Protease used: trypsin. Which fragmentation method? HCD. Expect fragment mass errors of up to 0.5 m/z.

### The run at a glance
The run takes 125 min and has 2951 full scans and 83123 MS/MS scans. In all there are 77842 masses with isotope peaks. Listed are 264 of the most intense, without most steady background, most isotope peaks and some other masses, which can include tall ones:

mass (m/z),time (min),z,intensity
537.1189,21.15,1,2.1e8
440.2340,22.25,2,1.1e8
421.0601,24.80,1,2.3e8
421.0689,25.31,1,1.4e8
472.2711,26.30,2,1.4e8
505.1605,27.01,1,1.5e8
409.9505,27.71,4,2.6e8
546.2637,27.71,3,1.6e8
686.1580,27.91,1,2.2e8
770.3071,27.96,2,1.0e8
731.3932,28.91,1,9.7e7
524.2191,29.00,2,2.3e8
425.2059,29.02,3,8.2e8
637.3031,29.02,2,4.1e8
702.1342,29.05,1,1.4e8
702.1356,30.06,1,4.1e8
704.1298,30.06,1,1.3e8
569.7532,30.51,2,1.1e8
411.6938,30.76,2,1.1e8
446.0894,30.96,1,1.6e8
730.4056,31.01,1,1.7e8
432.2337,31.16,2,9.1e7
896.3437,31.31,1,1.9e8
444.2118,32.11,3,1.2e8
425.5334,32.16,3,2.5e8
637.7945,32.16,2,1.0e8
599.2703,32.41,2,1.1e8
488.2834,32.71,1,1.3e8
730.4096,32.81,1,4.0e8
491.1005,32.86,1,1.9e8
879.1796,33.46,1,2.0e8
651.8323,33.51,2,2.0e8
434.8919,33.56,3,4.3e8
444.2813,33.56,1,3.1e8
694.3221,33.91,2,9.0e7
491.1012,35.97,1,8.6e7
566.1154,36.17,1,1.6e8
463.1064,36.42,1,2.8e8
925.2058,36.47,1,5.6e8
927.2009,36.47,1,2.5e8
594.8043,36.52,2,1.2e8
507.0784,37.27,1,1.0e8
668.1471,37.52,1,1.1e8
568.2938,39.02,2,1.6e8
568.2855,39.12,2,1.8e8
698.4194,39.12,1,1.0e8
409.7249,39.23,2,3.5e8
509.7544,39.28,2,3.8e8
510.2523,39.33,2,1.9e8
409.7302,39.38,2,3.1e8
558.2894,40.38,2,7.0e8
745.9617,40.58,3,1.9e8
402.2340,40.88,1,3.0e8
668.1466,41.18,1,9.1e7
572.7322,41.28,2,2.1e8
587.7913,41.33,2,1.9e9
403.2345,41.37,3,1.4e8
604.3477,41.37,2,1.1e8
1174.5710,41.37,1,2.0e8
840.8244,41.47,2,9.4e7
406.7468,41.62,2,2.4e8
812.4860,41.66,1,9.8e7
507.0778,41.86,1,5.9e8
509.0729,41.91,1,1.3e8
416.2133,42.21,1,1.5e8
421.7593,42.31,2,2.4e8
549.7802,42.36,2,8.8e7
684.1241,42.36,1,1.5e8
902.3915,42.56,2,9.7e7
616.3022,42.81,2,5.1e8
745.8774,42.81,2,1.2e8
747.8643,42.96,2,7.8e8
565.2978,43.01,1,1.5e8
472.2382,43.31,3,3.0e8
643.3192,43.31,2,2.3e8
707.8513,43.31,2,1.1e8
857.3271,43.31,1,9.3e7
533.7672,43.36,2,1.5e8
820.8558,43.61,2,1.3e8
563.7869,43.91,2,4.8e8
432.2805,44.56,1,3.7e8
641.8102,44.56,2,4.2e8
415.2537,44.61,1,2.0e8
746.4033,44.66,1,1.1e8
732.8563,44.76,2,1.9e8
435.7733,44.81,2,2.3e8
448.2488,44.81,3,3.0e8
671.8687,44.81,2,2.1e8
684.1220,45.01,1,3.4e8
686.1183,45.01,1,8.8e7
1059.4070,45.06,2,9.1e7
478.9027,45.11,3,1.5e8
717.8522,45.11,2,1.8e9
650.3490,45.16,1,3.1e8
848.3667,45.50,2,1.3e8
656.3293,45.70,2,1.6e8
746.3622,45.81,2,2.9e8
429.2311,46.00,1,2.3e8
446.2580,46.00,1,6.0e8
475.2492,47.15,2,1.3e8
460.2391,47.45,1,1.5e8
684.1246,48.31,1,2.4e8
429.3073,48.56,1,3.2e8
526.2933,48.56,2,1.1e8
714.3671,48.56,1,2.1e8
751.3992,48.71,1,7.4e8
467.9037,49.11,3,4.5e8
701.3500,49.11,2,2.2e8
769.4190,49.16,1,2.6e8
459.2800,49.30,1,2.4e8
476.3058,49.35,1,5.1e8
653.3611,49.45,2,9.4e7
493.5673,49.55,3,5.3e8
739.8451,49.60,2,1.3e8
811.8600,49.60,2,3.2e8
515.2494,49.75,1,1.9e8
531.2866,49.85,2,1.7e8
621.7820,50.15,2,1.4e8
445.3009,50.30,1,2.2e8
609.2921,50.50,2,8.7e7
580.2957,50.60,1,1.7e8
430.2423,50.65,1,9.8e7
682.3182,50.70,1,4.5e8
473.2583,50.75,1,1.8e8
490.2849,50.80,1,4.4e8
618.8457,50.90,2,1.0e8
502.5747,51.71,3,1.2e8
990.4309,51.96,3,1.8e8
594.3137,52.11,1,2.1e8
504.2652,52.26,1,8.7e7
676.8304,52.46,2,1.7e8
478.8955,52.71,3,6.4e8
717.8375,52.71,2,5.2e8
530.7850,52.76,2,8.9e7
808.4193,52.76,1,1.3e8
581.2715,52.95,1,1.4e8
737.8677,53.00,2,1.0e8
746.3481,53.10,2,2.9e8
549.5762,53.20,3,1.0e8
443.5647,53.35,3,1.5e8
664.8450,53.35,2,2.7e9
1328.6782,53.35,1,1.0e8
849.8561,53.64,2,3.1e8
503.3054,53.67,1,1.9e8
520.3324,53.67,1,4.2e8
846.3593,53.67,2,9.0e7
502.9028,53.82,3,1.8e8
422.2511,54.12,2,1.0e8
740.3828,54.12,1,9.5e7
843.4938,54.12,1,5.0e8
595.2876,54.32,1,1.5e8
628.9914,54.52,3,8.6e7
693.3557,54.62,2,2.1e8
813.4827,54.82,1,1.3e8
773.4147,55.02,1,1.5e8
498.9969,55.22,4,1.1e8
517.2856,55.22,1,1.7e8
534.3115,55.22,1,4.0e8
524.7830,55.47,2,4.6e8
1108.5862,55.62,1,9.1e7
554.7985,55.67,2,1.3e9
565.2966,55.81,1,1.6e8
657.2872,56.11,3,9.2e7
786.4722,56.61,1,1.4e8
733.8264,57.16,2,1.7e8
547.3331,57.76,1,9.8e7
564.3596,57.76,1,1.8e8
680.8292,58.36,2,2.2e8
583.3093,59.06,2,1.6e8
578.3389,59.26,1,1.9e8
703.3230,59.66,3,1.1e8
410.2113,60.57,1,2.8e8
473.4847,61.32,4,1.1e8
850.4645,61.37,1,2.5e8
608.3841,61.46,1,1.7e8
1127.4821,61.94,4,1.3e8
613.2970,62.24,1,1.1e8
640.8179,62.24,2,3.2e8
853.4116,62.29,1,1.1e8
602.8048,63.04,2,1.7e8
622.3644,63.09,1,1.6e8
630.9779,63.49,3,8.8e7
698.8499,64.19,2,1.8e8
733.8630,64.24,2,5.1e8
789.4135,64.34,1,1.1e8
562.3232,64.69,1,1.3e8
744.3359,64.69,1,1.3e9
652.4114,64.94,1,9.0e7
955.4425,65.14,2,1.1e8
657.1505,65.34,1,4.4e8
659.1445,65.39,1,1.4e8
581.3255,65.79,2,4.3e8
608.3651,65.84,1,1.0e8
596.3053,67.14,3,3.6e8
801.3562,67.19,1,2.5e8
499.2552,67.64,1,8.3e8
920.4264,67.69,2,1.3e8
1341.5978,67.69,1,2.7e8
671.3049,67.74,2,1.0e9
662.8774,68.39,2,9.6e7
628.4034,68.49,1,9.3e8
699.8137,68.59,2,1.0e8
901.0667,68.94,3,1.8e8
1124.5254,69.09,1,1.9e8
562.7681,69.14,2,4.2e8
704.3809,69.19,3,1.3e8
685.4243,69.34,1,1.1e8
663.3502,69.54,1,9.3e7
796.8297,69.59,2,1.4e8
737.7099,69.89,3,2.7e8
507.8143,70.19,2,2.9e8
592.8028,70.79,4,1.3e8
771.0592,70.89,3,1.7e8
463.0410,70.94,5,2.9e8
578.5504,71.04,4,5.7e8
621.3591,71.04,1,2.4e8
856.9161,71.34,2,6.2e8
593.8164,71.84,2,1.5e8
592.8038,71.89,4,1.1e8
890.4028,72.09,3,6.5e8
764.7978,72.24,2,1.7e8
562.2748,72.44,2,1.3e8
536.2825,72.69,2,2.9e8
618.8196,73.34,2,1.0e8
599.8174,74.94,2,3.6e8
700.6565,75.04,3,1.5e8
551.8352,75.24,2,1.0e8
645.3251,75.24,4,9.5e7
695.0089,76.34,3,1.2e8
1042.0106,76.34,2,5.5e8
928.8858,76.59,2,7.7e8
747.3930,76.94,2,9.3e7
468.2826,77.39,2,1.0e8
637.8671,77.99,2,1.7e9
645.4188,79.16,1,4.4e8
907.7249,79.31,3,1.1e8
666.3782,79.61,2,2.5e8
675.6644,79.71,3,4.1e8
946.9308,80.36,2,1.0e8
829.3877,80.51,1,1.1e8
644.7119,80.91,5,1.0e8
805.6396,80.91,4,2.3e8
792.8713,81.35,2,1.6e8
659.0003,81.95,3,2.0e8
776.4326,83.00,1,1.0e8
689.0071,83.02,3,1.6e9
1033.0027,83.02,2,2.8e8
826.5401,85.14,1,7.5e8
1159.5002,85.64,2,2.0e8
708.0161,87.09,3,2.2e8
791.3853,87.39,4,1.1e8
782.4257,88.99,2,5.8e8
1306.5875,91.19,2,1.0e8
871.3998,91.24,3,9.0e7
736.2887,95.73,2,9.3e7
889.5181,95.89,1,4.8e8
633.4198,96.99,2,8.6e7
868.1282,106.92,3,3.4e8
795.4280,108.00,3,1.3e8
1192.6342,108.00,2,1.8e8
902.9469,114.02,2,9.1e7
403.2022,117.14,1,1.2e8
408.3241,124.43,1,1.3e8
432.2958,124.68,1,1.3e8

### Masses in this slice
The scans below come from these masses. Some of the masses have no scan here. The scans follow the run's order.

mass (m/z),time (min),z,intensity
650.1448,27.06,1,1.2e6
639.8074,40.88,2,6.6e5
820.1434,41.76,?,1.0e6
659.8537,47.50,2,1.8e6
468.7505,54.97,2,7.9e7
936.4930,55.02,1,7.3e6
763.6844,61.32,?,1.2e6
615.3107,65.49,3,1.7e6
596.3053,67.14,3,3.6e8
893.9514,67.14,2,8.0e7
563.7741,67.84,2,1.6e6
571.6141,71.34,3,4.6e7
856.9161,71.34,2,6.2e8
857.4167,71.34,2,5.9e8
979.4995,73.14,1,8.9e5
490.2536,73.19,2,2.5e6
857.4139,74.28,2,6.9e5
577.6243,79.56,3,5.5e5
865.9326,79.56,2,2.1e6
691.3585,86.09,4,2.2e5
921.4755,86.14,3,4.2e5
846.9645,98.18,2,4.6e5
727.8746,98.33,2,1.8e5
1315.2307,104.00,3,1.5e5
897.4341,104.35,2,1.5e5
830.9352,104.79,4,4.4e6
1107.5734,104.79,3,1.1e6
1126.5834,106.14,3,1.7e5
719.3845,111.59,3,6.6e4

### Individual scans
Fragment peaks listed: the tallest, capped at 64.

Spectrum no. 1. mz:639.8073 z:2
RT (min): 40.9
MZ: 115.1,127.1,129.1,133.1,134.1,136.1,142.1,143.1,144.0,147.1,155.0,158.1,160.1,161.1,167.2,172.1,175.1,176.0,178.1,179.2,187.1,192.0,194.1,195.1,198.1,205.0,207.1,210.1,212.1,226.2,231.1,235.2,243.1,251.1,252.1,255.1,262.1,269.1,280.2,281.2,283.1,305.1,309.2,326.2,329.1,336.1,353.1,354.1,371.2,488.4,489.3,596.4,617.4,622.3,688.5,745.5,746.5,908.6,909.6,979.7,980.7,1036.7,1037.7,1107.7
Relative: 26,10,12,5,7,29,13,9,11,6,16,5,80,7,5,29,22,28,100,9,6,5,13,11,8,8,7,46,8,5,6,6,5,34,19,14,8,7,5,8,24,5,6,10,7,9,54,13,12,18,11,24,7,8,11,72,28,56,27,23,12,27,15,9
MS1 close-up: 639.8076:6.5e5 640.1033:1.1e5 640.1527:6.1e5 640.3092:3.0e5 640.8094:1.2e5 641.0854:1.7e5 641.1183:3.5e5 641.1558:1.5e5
Peptide call: GNAGAYGAEALER
Confidence: 0.99
Peaks accounted for: 175.1 -> y1, 488.4 -> y4, 617.4 -> y5, 688.5 -> y6, 745.5 -> y7, 908.6 -> y8, 979.7 -> y9, 1036.7 -> y10, 1107.7 -> y11, 172.1 -> b2, 243.1 -> b3, 371.2 -> b5, 158.1 -> y1-17, 155.0 -> b2-17, 226.2 -> b3-17, 283.1 -> b4-17, 353.1 -> b5-18, 144.0 -> a2, 136.1 -> Y immonium, 746.5 -> y7+i, 909.6 -> y8+i, 980.7 -> y9+i, 1037.7 -> y10+i

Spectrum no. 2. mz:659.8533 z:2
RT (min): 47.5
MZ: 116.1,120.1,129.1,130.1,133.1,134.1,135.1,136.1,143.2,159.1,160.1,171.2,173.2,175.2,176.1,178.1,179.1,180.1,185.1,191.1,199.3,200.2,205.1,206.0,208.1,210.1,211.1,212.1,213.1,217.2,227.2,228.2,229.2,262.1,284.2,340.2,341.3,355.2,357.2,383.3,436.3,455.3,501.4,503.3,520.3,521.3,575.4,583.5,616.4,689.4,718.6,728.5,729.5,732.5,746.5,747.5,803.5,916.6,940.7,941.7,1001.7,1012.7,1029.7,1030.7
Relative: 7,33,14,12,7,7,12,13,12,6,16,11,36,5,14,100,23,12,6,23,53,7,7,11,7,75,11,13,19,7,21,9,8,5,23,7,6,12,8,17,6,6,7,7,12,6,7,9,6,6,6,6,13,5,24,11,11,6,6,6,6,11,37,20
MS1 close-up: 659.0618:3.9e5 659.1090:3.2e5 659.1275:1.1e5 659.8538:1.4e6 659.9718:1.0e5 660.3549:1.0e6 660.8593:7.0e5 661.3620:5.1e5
Peptide call: LLNNKYPDAVAT
Confidence: 0.99
Peaks accounted for: 120.1 -> y1, 191.1 -> y2, 227.2 -> b2, 455.3 -> b4, 583.5 -> b5, 746.5 -> b6, 1029.7 -> b9, 728.5 -> b6-18, 729.5 -> b6-17, 940.7 -> b8-18, 1012.7 -> b9-17, 199.3 -> a2, 1001.7 -> a9, 136.1 -> Y immonium, 747.5 -> b6+i, 1030.7 -> b9+i

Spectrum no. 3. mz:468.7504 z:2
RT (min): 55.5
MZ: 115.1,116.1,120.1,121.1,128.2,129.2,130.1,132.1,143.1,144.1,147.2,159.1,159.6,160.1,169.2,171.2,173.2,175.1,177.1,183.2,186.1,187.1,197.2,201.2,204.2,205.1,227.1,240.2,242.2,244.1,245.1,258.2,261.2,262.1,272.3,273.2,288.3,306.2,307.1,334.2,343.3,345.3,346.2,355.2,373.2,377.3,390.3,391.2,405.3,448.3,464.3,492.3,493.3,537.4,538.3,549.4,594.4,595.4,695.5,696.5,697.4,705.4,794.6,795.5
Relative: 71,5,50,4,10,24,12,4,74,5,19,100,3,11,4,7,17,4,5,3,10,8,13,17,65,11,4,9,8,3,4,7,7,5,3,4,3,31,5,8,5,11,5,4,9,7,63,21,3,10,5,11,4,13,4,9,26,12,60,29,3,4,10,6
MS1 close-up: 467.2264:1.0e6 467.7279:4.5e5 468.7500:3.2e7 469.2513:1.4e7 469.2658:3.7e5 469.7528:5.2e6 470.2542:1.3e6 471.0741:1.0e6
Peptide call: AAVTGFWGK
Confidence: 0.99
Peaks accounted for: 147.2 -> y1, 204.2 -> y2, 390.3 -> y3, 537.4 -> y4, 594.4 -> y5, 695.5 -> y6, 794.6 -> y7, 143.1 -> b2, 242.2 -> b3, 343.3 -> b4, 129.2 -> y1-18, 186.1 -> y2-18, 373.2 -> y3-17, 115.1 -> a2, 705.4 -> a7, 120.1 -> F immonium, 159.1 -> W immonium, 391.2 -> y3+i, 538.3 -> y4+i, 595.4 -> y5+i, 696.5 -> y6+i, 795.5 -> y7+i

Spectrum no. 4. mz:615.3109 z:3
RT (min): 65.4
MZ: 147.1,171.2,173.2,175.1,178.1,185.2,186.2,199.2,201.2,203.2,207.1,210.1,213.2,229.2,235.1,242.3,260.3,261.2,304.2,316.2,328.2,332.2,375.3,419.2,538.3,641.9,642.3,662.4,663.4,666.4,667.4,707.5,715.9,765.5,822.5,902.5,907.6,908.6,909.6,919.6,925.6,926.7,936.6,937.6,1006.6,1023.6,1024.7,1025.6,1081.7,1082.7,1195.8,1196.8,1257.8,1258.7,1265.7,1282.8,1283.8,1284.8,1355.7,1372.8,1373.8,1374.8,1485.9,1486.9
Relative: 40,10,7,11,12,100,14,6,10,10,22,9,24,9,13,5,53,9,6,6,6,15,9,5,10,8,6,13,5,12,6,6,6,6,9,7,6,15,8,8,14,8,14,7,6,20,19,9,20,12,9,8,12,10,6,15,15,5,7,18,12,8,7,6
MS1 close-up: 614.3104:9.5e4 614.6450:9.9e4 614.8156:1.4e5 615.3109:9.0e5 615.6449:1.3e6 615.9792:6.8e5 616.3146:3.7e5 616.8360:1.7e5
Peptide call: VLNSFSDGVQH(cam)LDDLK
Confidence: 0.60
Competing matches: VLNSFSDGVQHLD(cam)DLK (0.10)
Same sequence; the site is what is uncertain.
Fragments explained for the leading candidate: 147.1 -> y1, 260.3 -> y2, 375.3 -> y3, 925.6 -> y7, 1081.7 -> y9, 642.3 -> y11^2, 715.9 -> y12^2, 213.2 -> b2, 919.6 -> b9, 242.3 -> y2-18, 907.6 -> y7-18, 908.6 -> y7-17, 1006.6 -> y8-18, 1265.7 -> y11-18, 902.5 -> b9-17, 185.2 -> a2, 909.6 -> y7-17+i, 926.7 -> y7+i, 1082.7 -> y9+i

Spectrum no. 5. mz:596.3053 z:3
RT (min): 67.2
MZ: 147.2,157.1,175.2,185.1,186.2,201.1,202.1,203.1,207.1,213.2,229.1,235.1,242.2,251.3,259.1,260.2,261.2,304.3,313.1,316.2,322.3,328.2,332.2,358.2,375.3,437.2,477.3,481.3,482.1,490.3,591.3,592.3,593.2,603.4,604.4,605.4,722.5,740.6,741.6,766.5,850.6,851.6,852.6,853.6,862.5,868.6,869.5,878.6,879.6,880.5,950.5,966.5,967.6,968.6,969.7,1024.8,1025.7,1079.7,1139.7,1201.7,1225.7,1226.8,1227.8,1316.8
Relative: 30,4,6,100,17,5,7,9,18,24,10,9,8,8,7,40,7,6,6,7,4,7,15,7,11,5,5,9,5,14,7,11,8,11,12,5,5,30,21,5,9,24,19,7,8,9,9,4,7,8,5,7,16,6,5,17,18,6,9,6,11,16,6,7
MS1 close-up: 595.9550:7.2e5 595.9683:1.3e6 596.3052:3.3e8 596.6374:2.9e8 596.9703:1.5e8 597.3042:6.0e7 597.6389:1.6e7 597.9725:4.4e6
Peptide call: VLDSFSNGVQHLDDLK
Confidence: 0.85
Peaks accounted for: 147.2 -> y1, 260.2 -> y2, 375.3 -> y3, 490.3 -> y4, 603.4 -> y5, 740.6 -> y6, 868.6 -> y7, 967.6 -> y8, 1225.7 -> y11, 213.2 -> b2, 328.2 -> b3, 242.2 -> y2-18, 358.2 -> y3-17, 722.5 -> y6-18, 950.5 -> y8-17, 604.4 -> y11-18^2, 185.1 -> a2, 968.6 -> y8+i

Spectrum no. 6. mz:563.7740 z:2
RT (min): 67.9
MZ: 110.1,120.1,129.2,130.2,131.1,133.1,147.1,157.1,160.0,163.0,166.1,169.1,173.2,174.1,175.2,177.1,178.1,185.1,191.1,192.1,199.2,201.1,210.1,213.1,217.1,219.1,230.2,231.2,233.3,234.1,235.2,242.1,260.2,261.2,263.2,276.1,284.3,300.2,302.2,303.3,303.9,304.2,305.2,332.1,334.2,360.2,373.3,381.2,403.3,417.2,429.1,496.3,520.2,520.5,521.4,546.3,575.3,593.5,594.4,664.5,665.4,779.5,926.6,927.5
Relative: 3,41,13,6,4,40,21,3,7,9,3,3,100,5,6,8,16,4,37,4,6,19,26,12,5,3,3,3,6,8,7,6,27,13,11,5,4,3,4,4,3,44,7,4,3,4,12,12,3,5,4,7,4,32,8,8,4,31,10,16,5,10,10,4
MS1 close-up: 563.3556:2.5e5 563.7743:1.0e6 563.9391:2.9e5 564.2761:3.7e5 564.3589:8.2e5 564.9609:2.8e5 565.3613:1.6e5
Peptide call: SLFDAPDFSK
Confidence: 0.99
Peaks accounted for: 147.1 -> y1, 234.1 -> y2, 381.2 -> y3, 496.3 -> y4, 593.5 -> y5, 664.5 -> y6, 779.5 -> y7, 926.6 -> y8, 520.5 -> y9^2, 201.1 -> b2, 129.2 -> y1-18, 575.3 -> y5-18, 173.2 -> a2, 120.1 -> F immonium, 594.4 -> y5+i, 665.4 -> y6+i, 927.5 -> y8+i

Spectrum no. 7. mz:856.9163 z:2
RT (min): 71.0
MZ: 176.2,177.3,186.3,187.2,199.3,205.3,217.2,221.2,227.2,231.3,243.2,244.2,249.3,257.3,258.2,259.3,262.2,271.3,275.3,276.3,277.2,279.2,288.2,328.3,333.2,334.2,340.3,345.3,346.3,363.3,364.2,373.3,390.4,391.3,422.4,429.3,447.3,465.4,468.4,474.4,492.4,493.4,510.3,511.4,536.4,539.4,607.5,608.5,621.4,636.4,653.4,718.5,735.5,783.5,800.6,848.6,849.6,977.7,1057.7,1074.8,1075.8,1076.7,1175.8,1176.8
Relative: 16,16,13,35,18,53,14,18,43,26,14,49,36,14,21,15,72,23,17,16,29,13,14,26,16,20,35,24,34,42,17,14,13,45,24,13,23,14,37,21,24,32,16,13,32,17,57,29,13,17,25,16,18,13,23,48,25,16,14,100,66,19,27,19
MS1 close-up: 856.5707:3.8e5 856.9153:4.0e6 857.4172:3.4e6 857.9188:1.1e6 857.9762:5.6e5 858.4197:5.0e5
Peptide call: FGGEFTPELQANFQK
Confidence: 0.99
Peaks accounted for: 275.3 -> y2, 422.4 -> y3, 536.4 -> y4, 607.5 -> y5, 735.5 -> y6, 848.6 -> y7, 977.7 -> y8, 1074.8 -> y9, 1175.8 -> y10, 783.5 -> y14^2, 205.3 -> b2, 262.2 -> b3, 391.3 -> b4, 257.3 -> y2-18, 258.2 -> y2-17, 1057.7 -> y9-17, 187.2 -> b2-18, 244.2 -> b3-18, 373.3 -> b4-18, 621.4 -> b6-18, 177.3 -> a2, 363.3 -> a4, 510.3 -> a5, 718.5 -> y6-17 or b7-18, 608.5 -> y5+i, 849.6 -> y7+i, 1075.8 -> y9+i, 1176.8 -> y10+i

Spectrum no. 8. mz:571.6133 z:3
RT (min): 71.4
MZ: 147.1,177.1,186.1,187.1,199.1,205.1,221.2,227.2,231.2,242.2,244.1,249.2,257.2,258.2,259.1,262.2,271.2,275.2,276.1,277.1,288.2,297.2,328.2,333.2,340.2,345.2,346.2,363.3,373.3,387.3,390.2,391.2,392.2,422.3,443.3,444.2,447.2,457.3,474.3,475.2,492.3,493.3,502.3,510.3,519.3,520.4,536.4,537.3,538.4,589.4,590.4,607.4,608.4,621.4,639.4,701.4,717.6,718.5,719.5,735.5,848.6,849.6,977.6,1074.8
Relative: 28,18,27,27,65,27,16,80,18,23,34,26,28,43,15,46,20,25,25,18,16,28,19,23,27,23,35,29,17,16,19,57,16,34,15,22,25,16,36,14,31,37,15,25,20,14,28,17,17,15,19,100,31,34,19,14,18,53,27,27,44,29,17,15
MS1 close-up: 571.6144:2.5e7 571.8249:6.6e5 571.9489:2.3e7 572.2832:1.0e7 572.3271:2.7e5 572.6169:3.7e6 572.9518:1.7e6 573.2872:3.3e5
Same neutral mass as scan 7, at another charge and at about the same time. The peaks in common include that scan's y2, y3, y4, y5, y6, y7, y8 and y9.
Peptide call: FGGEFTPELQANFQK
Confidence: 0.99
Peaks accounted for: 147.1 -> y1, 275.2 -> y2, 422.3 -> y3, 536.4 -> y4, 607.4 -> y5, 735.5 -> y6, 848.6 -> y7, 977.6 -> y8, 1074.8 -> y9, 205.1 -> b2, 262.2 -> b3, 391.2 -> b4, 639.4 -> b6, 257.2 -> y2-18, 258.2 -> y2-17, 519.3 -> y4-17, 590.4 -> y5-17, 373.3 -> b4-18, 177.1 -> a2, 363.3 -> a4, 510.3 -> a5, 589.4 -> b11^2 or y5-18, 392.2 -> b4+i, 608.4 -> y5+i, 849.6 -> y7+i

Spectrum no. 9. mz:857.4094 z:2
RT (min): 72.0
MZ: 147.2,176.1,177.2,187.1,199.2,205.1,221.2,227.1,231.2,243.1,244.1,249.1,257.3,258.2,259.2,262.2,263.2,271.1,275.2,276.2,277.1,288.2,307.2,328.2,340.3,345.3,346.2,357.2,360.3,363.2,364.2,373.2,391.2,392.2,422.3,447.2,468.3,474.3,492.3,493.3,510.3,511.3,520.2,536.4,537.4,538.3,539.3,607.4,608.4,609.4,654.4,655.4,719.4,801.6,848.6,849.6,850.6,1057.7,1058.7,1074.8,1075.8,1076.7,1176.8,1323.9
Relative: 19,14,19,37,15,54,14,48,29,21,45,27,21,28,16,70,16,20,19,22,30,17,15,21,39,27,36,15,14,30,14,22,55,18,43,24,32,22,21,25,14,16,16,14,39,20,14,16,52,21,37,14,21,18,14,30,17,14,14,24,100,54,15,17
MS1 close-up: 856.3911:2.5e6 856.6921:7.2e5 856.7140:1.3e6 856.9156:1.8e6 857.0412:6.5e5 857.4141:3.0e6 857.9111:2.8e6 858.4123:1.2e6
Compared with scan 8, the neutral mass is about 0.99 Da heavier. Recurring here: scan 8's b2, b3, b4, y1, y2 and y3.
Peptide call: FGGEFTPELQAN(deam)FQK
Confidence: 0.95
Peaks accounted for: 147.2 -> y1, 275.2 -> y2, 422.3 -> y3, 537.4 -> y4, 608.4 -> y5, 849.6 -> y7, 1075.8 -> y9, 1176.8 -> y10, 1323.9 -> y11, 205.1 -> b2, 262.2 -> b3, 391.2 -> b4, 538.3 -> b5, 257.3 -> y2-18, 258.2 -> y2-17, 719.4 -> y6-17, 187.1 -> b2-18, 244.1 -> b3-18, 373.2 -> b4-18, 177.2 -> a2, 363.2 -> a4, 510.3 -> a5, 520.2 -> b5-18 or y4-17, 848.6 -> prec-18^2, 392.2 -> b4+i, 609.4 -> y5+i, 850.6 -> y7+i, 1076.7 -> y9+i

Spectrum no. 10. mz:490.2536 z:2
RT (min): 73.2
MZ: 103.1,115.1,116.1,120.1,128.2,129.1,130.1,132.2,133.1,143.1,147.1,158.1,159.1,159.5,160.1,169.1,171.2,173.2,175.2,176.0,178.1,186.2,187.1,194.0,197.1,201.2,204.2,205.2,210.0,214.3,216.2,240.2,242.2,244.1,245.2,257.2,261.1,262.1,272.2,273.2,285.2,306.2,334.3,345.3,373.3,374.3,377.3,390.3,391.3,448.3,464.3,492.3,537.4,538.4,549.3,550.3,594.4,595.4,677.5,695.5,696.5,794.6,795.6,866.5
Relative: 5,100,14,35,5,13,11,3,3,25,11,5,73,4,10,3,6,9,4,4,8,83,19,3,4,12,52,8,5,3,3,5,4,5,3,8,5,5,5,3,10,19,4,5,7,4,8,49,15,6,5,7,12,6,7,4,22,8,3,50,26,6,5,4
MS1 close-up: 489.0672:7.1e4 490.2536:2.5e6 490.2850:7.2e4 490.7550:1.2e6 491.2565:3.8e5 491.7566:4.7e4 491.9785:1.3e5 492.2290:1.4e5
Against scan 3, this peptide measures about 43.01 Da heavier. Recurring here: scan 3's y1, y2, y3, y4, y5, y6 and y7. Shifted by that mass: that scan's b2 to 186.2, b3 to 285.2.
Peptide call: (carb)-AAVTGFWGK
Confidence: 0.85
Peaks accounted for: 147.1 -> y1, 204.2 -> y2, 390.3 -> y3, 537.4 -> y4, 594.4 -> y5, 695.5 -> y6, 794.6 -> y7, 115.1 -> b1, 186.2 -> b2, 285.2 -> b3, 129.1 -> y1-18, 373.3 -> y3-17, 158.1 -> a2, 257.2 -> a3, 120.1 -> F immonium, 159.1 -> W immonium, 391.3 -> y3+i, 538.4 -> y4+i, 595.4 -> y5+i, 696.5 -> y6+i

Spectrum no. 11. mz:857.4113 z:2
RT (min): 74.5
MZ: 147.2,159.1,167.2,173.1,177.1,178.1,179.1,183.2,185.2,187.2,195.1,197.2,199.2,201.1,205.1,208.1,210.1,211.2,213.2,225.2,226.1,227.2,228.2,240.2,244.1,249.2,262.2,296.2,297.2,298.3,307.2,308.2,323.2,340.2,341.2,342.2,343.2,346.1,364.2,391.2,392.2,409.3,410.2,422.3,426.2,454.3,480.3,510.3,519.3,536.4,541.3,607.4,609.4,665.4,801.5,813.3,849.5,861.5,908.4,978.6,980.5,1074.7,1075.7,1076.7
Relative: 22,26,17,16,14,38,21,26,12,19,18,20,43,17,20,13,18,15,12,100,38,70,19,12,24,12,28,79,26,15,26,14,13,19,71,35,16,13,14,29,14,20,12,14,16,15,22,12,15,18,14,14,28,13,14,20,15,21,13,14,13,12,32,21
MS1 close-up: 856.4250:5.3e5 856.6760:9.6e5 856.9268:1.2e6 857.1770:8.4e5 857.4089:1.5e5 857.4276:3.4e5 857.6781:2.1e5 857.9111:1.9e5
Same precursor as scan 9, but 2 min later. A modification may sit on another residue here, which would move the fragments between the two sites. Shared peaks include scan 9's b2, b3, b4, y1, y3, y7 and y9.
Peptide call: FGGEFTPELQ(deam)ANFQK
Confidence: 0.95
Peaks accounted for: 147.2 -> y1, 422.3 -> y3, 536.4 -> y4, 607.4 -> y5, 849.5 -> y7, 1075.7 -> y9, 205.1 -> b2, 262.2 -> b3, 391.2 -> b4, 519.3 -> y4-17, 187.2 -> b2-18, 244.1 -> b3-18, 177.1 -> a2, 510.3 -> a5, 978.6 -> y8 or b9, 1076.7 -> y9+i

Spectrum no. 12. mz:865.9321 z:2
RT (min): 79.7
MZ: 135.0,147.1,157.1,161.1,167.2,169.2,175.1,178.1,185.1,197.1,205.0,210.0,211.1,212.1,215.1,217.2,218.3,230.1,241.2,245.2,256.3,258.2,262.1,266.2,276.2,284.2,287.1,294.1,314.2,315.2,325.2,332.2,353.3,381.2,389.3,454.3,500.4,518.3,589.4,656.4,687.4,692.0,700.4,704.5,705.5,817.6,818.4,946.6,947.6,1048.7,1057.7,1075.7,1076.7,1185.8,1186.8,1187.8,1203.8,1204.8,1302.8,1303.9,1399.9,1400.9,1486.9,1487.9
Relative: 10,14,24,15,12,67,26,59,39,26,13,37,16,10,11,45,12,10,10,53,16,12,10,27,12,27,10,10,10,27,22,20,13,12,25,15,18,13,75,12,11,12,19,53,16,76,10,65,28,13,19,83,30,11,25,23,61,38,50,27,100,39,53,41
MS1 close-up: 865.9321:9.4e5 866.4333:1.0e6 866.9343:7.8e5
Peptide call: FPSPVQEEIDAELTR
Confidence: 0.99
Peaks accounted for: 175.1 -> y1, 276.2 -> y2, 389.3 -> y3, 518.3 -> y4, 589.4 -> y5, 704.5 -> y6, 817.6 -> y7, 946.6 -> y8, 1075.7 -> y9, 1203.8 -> y10, 1302.8 -> y11, 1399.9 -> y12, 700.4 -> y12^2, 1486.9 -> y13, 245.2 -> b2, 332.2 -> b3, 656.4 -> b6, 157.1 -> y1-18, 687.4 -> y6-17, 1057.7 -> y9-18, 1186.8 -> y10-17, 314.2 -> b3-18, 217.2 -> a2, 500.4 -> a5 or y4-18, 705.5 -> y6+i, 818.4 -> y7+i, 947.6 -> y8+i, 1076.7 -> y9+i, 1187.8 -> y10-17+i, 1204.8 -> y10+i, 1303.9 -> y11+i, 1400.9 -> y12+i, 1487.9 -> y13+i

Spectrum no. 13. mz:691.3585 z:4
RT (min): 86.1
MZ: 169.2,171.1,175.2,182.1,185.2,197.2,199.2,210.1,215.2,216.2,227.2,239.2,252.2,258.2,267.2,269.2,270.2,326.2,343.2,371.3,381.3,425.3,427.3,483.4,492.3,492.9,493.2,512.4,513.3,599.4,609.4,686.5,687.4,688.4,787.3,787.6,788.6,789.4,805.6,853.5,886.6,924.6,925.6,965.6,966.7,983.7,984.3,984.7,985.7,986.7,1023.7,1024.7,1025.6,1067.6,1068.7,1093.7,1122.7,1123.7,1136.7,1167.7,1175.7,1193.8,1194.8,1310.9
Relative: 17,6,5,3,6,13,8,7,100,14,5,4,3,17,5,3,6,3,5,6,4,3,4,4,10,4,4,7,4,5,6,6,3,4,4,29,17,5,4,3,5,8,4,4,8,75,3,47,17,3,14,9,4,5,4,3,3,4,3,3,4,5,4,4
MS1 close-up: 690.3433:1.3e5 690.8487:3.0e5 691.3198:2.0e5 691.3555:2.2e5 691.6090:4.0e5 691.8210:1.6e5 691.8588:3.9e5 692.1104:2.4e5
Peptide call: GAEIVADTFRDFAVSTVPVTSSSHLR
Confidence: 0.90
Peaks accounted for: 175.2 -> y1, 512.4 -> y4, 599.4 -> y5, 686.5 -> y6, 787.6 -> y7, 983.7 -> y9, 492.3 -> y9^2, 258.2 -> b3, 371.3 -> b4, 1175.7 -> b11, 965.6 -> y9-18, 966.7 -> y9-17, 687.4 -> y6+i, 788.6 -> y7+i

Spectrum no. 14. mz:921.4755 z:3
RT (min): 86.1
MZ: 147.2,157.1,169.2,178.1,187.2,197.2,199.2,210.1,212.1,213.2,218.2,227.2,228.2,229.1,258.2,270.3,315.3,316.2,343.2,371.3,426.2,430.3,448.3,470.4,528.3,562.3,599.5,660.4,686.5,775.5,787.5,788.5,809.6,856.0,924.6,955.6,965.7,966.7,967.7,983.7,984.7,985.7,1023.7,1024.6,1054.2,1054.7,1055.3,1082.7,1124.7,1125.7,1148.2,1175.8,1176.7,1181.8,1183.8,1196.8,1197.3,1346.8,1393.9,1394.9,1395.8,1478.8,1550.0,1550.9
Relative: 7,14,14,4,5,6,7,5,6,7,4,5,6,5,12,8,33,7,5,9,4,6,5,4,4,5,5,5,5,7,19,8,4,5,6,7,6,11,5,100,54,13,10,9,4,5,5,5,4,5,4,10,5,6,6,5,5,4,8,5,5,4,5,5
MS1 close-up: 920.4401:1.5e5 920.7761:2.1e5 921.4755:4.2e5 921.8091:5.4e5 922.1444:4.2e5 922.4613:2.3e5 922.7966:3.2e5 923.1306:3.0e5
Same neutral mass as scan 13, at another charge and at about the same time. The peaks in common include scan 13's b3, b4, b11, y5, y6, y7 and y9.
Peptide call: GAEIVADTFRDFAVSTVPVTSSSHLR
Confidence: 0.99
Peaks accounted for: 599.5 -> y5, 686.5 -> y6, 787.5 -> y7, 983.7 -> y9, 1183.8 -> y11, 1054.2 -> y19^2, 1196.8 -> y22^2, 258.2 -> b3, 371.3 -> b4, 470.4 -> b5, 1175.8 -> b11, 1393.9 -> b13, 270.3 -> y2-18, 965.7 -> y9-18, 966.7 -> y9-17, 788.5 -> y7+i, 967.7 -> y9-17+i, 984.7 -> y9+i, 1176.7 -> b11+i, 1394.9 -> b13+i

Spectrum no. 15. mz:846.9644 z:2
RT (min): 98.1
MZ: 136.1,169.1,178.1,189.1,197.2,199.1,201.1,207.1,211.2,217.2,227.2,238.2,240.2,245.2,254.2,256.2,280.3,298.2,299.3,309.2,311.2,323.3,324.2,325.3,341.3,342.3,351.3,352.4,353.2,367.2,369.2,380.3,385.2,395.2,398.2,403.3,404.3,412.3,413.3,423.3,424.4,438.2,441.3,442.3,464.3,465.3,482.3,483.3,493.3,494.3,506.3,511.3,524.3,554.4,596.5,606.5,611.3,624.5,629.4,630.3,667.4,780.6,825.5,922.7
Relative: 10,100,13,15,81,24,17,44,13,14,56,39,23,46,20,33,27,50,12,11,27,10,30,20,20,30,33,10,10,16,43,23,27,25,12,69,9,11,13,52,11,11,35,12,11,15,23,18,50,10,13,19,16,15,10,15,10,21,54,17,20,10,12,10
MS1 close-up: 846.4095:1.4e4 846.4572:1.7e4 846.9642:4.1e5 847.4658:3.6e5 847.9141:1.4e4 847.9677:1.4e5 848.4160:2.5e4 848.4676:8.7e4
Peptide call: AAPASILPFPVPEPVTS
Confidence: 0.99
Peaks accounted for: 207.1 -> y2, 403.3 -> y4, 629.4 -> y6, 825.5 -> y8, 240.2 -> b3, 311.2 -> b4, 398.2 -> b5, 511.3 -> b6, 624.5 -> b7, 189.1 -> y2-18, 385.2 -> y4-18, 611.3 -> y6-18, 380.3 -> b5-18, 493.3 -> b6-18, 606.5 -> b7-18, 404.3 -> y4+i, 494.3 -> b6-18+i, 630.3 -> y6+i

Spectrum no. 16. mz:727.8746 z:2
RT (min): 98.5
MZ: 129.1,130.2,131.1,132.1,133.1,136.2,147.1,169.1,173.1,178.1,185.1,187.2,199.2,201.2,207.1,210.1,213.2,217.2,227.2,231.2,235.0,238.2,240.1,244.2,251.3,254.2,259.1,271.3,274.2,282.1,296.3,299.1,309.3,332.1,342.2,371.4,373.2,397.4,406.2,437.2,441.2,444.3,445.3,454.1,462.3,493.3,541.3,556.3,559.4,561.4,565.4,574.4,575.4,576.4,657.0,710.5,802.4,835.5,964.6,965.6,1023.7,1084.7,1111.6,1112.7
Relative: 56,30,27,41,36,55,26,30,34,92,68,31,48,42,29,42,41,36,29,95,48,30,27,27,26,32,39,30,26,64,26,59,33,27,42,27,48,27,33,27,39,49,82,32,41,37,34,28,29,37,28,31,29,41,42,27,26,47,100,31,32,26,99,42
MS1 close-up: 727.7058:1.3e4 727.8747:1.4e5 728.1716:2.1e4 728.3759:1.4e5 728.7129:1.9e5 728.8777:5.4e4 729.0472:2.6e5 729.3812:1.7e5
Peptide call: DKEVSFEEFIVL
Confidence: 0.99
Peaks accounted for: 132.1 -> y1, 231.2 -> y2, 244.2 -> b2, 373.2 -> b3, 559.4 -> b5, 835.5 -> b7, 964.6 -> b8, 1111.6 -> b9, 556.3 -> b9^2, 213.2 -> y2-18, 227.2 -> b2-17, 541.3 -> b5-18, 965.6 -> b8+i, 1112.7 -> b9+i

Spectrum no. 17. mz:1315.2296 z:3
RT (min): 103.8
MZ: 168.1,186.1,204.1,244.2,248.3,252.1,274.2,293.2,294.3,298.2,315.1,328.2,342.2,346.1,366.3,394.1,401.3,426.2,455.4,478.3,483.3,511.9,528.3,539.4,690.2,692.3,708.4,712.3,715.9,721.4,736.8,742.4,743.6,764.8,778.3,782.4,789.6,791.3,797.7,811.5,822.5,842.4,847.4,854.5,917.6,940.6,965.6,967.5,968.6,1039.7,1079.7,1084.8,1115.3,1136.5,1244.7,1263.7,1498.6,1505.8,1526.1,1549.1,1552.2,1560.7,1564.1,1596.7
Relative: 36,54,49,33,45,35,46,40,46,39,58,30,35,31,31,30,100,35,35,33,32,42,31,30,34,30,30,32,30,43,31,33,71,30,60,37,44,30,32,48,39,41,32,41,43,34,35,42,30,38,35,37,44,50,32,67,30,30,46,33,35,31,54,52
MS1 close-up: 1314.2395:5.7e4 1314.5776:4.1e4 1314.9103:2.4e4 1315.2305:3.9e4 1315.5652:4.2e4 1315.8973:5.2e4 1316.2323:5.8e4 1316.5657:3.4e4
Peptide call: none found

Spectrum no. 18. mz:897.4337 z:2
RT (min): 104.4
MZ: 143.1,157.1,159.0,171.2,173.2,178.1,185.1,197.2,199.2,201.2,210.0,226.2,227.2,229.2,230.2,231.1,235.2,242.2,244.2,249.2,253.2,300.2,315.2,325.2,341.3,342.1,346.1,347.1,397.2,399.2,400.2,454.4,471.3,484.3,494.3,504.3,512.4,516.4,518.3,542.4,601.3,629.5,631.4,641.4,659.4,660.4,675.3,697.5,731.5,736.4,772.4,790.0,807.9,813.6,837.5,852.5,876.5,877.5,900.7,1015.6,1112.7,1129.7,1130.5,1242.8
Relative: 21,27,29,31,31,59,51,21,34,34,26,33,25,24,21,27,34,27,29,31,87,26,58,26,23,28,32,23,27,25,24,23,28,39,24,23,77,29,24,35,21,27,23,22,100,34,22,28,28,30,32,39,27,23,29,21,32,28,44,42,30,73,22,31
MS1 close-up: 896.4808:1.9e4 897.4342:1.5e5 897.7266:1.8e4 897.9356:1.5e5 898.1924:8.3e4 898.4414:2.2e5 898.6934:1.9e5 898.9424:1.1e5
Peptide call: DPEGLFLQDNIVAEFS
Confidence: 0.99
Peaks accounted for: 253.2 -> y2, 342.1 -> b3, 399.2 -> b4, 512.4 -> b5, 659.4 -> b6, 772.4 -> b7, 900.7 -> b8, 1015.6 -> b9, 1129.7 -> b10, 1242.8 -> b11, 494.3 -> b5-18, 641.4 -> b6-18, 1112.7 -> b10-17, 185.1 -> a2, 631.4 -> a6, 660.4 -> b6+i

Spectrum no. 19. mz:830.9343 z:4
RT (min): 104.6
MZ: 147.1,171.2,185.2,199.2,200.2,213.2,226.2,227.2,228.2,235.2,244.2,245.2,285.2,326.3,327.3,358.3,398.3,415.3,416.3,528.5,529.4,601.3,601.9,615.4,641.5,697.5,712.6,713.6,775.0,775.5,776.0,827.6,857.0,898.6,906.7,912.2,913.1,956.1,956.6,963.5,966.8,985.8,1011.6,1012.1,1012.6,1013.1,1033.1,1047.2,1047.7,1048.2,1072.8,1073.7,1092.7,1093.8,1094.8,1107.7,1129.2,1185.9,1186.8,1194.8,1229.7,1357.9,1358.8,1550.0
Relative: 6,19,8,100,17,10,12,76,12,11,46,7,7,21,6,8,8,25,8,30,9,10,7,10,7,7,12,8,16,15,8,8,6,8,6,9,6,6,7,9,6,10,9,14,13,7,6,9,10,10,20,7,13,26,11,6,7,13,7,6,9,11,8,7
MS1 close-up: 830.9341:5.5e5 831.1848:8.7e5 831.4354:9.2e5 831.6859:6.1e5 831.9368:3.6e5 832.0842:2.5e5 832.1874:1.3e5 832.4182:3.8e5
Peptide call: LLVVYPWTQRFFEHFGDLSSADAILGNPK
Confidence: 0.99
Peaks accounted for: 147.1 -> y1, 244.2 -> y2, 358.3 -> y3, 415.3 -> y4, 528.5 -> y5, 641.5 -> y6, 712.6 -> y7, 827.6 -> y8, 898.6 -> y9, 985.8 -> y10, 1072.8 -> y11, 1185.9 -> y12, 1357.9 -> y14, 1033.1 -> y19^2, 912.2 -> y24^3, 227.2 -> b2, 326.3 -> b3, 226.2 -> y2-18, 398.3 -> y4-17, 199.2 -> a2, 416.3 -> y4+i, 529.4 -> y5+i, 1073.7 -> y11+i, 1186.8 -> y12+i, 1358.8 -> y14+i

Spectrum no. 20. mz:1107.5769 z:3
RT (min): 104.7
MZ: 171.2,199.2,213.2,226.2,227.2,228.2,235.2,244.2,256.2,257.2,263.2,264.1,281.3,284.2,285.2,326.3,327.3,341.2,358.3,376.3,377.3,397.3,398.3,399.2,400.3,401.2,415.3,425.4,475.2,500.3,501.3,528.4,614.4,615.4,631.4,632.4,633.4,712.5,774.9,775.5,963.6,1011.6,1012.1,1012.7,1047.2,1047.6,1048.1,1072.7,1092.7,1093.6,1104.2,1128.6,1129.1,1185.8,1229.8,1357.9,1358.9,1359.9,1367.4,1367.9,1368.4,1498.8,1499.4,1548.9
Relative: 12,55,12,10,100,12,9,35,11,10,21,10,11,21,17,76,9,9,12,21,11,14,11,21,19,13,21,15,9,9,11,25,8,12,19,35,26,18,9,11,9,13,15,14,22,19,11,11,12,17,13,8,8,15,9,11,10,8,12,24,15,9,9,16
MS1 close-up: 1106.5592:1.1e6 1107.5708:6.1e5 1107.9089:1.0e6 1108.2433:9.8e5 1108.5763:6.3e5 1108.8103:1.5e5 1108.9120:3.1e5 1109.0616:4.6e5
The same neutral mass as scan 19, in a different charge state and at about the same time. The peaks in common include that scan's b3, y2, y3, y4, y5, y7, y12 and y14.
Peptide call: LLVVYPWTQRFFEHFGDLSSADAILGNPK
Confidence: 0.90
Peaks accounted for: 244.2 -> y2, 358.3 -> y3, 415.3 -> y4, 528.4 -> y5, 712.5 -> y7, 1185.8 -> y12, 1357.9 -> y14, 1367.4 -> y24^2, 227.2 -> b2, 326.3 -> b3, 425.4 -> b4, 226.2 -> y2-18, 341.2 -> y3-17, 199.2 -> a2, 397.3 -> a4 or y4-18, 1072.7 -> y11 or a9, 1358.9 -> y14+i

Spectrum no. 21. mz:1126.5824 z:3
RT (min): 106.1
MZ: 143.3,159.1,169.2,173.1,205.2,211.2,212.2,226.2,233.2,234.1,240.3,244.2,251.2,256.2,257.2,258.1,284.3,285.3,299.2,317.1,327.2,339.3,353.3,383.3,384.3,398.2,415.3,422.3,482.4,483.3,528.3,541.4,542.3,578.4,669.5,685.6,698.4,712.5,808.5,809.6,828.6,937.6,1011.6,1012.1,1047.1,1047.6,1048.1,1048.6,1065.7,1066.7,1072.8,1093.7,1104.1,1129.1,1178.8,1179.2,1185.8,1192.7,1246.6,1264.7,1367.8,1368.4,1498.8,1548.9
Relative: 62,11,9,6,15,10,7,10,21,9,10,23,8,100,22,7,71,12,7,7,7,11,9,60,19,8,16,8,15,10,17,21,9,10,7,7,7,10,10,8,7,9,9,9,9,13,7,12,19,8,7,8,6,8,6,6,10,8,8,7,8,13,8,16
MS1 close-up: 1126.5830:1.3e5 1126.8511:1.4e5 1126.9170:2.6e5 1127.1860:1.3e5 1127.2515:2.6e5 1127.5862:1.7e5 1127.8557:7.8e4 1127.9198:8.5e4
Peptide call: (cam)-LLVVYPWTQRFFEHFGDLSSADAILGNPK
Confidence: 0.40
Peaks accounted for: 244.2 -> y2, 415.3 -> y4, 528.3 -> y5, 712.5 -> y7, 1072.8 -> y11, 1185.8 -> y12, 284.3 -> b2, 383.3 -> b3, 482.4 -> b4, 937.6 -> b14^2, 226.2 -> y2-18, 398.2 -> y4-17, 143.3 -> a1, 256.2 -> a2, 159.1 -> W immonium, 384.3 -> b3+i

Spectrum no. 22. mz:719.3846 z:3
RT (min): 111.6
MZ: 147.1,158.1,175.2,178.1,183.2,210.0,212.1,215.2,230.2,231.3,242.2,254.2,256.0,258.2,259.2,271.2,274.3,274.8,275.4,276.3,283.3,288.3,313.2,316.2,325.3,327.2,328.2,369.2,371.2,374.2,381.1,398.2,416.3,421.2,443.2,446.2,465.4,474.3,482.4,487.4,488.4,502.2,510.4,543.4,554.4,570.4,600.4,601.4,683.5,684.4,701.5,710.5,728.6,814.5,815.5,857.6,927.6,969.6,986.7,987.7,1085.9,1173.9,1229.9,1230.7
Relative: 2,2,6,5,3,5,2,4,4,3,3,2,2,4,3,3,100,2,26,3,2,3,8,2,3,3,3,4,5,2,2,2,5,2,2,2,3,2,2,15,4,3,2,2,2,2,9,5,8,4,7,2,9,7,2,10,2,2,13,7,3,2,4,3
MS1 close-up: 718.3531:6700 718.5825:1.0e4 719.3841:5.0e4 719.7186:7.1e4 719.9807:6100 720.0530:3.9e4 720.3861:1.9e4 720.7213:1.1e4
Peptide call: unknown

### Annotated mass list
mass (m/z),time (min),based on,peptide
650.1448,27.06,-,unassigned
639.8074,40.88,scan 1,GNAGAYGAEALER
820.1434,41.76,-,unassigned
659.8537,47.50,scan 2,LLNNKYPDAVAT
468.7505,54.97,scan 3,AAVTGFWGK
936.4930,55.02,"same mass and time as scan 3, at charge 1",AAVTGFWGK
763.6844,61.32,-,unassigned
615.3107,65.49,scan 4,VLNSFSDGVQH(cam)LDDLK (uncertain)
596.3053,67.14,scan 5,VLDSFSNGVQHLDDLK
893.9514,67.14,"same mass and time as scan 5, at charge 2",VLDSFSNGVQHLDDLK
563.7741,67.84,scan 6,SLFDAPDFSK
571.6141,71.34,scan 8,FGGEFTPELQANFQK
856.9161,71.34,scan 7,FGGEFTPELQANFQK
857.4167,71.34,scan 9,FGGEFTPELQAN(deam)FQK
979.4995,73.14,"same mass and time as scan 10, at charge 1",(carb)-AAVTGFWGK
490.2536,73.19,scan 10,(carb)-AAVTGFWGK
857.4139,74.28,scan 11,FGGEFTPELQ(deam)ANFQK
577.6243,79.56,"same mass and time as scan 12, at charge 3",FPSPVQEEIDAELTR
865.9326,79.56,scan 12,FPSPVQEEIDAELTR
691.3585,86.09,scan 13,GAEIVADTFRDFAVSTVPVTSSSHLR
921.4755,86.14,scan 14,GAEIVADTFRDFAVSTVPVTSSSHLR
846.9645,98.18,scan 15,AAPASILPFPVPEPVTS
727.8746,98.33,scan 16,DKEVSFEEFIVL
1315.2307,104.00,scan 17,unassigned
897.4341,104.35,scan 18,DPEGLFLQDNIVAEFS
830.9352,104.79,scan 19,LLVVYPWTQRFFEHFGDLSSADAILGNPK
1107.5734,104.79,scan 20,LLVVYPWTQRFFEHFGDLSSADAILGNPK
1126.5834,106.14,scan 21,(cam)-LLVVYPWTQRFFEHFGDLSSADAILGNPK (only a guess)
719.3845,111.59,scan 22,unassigned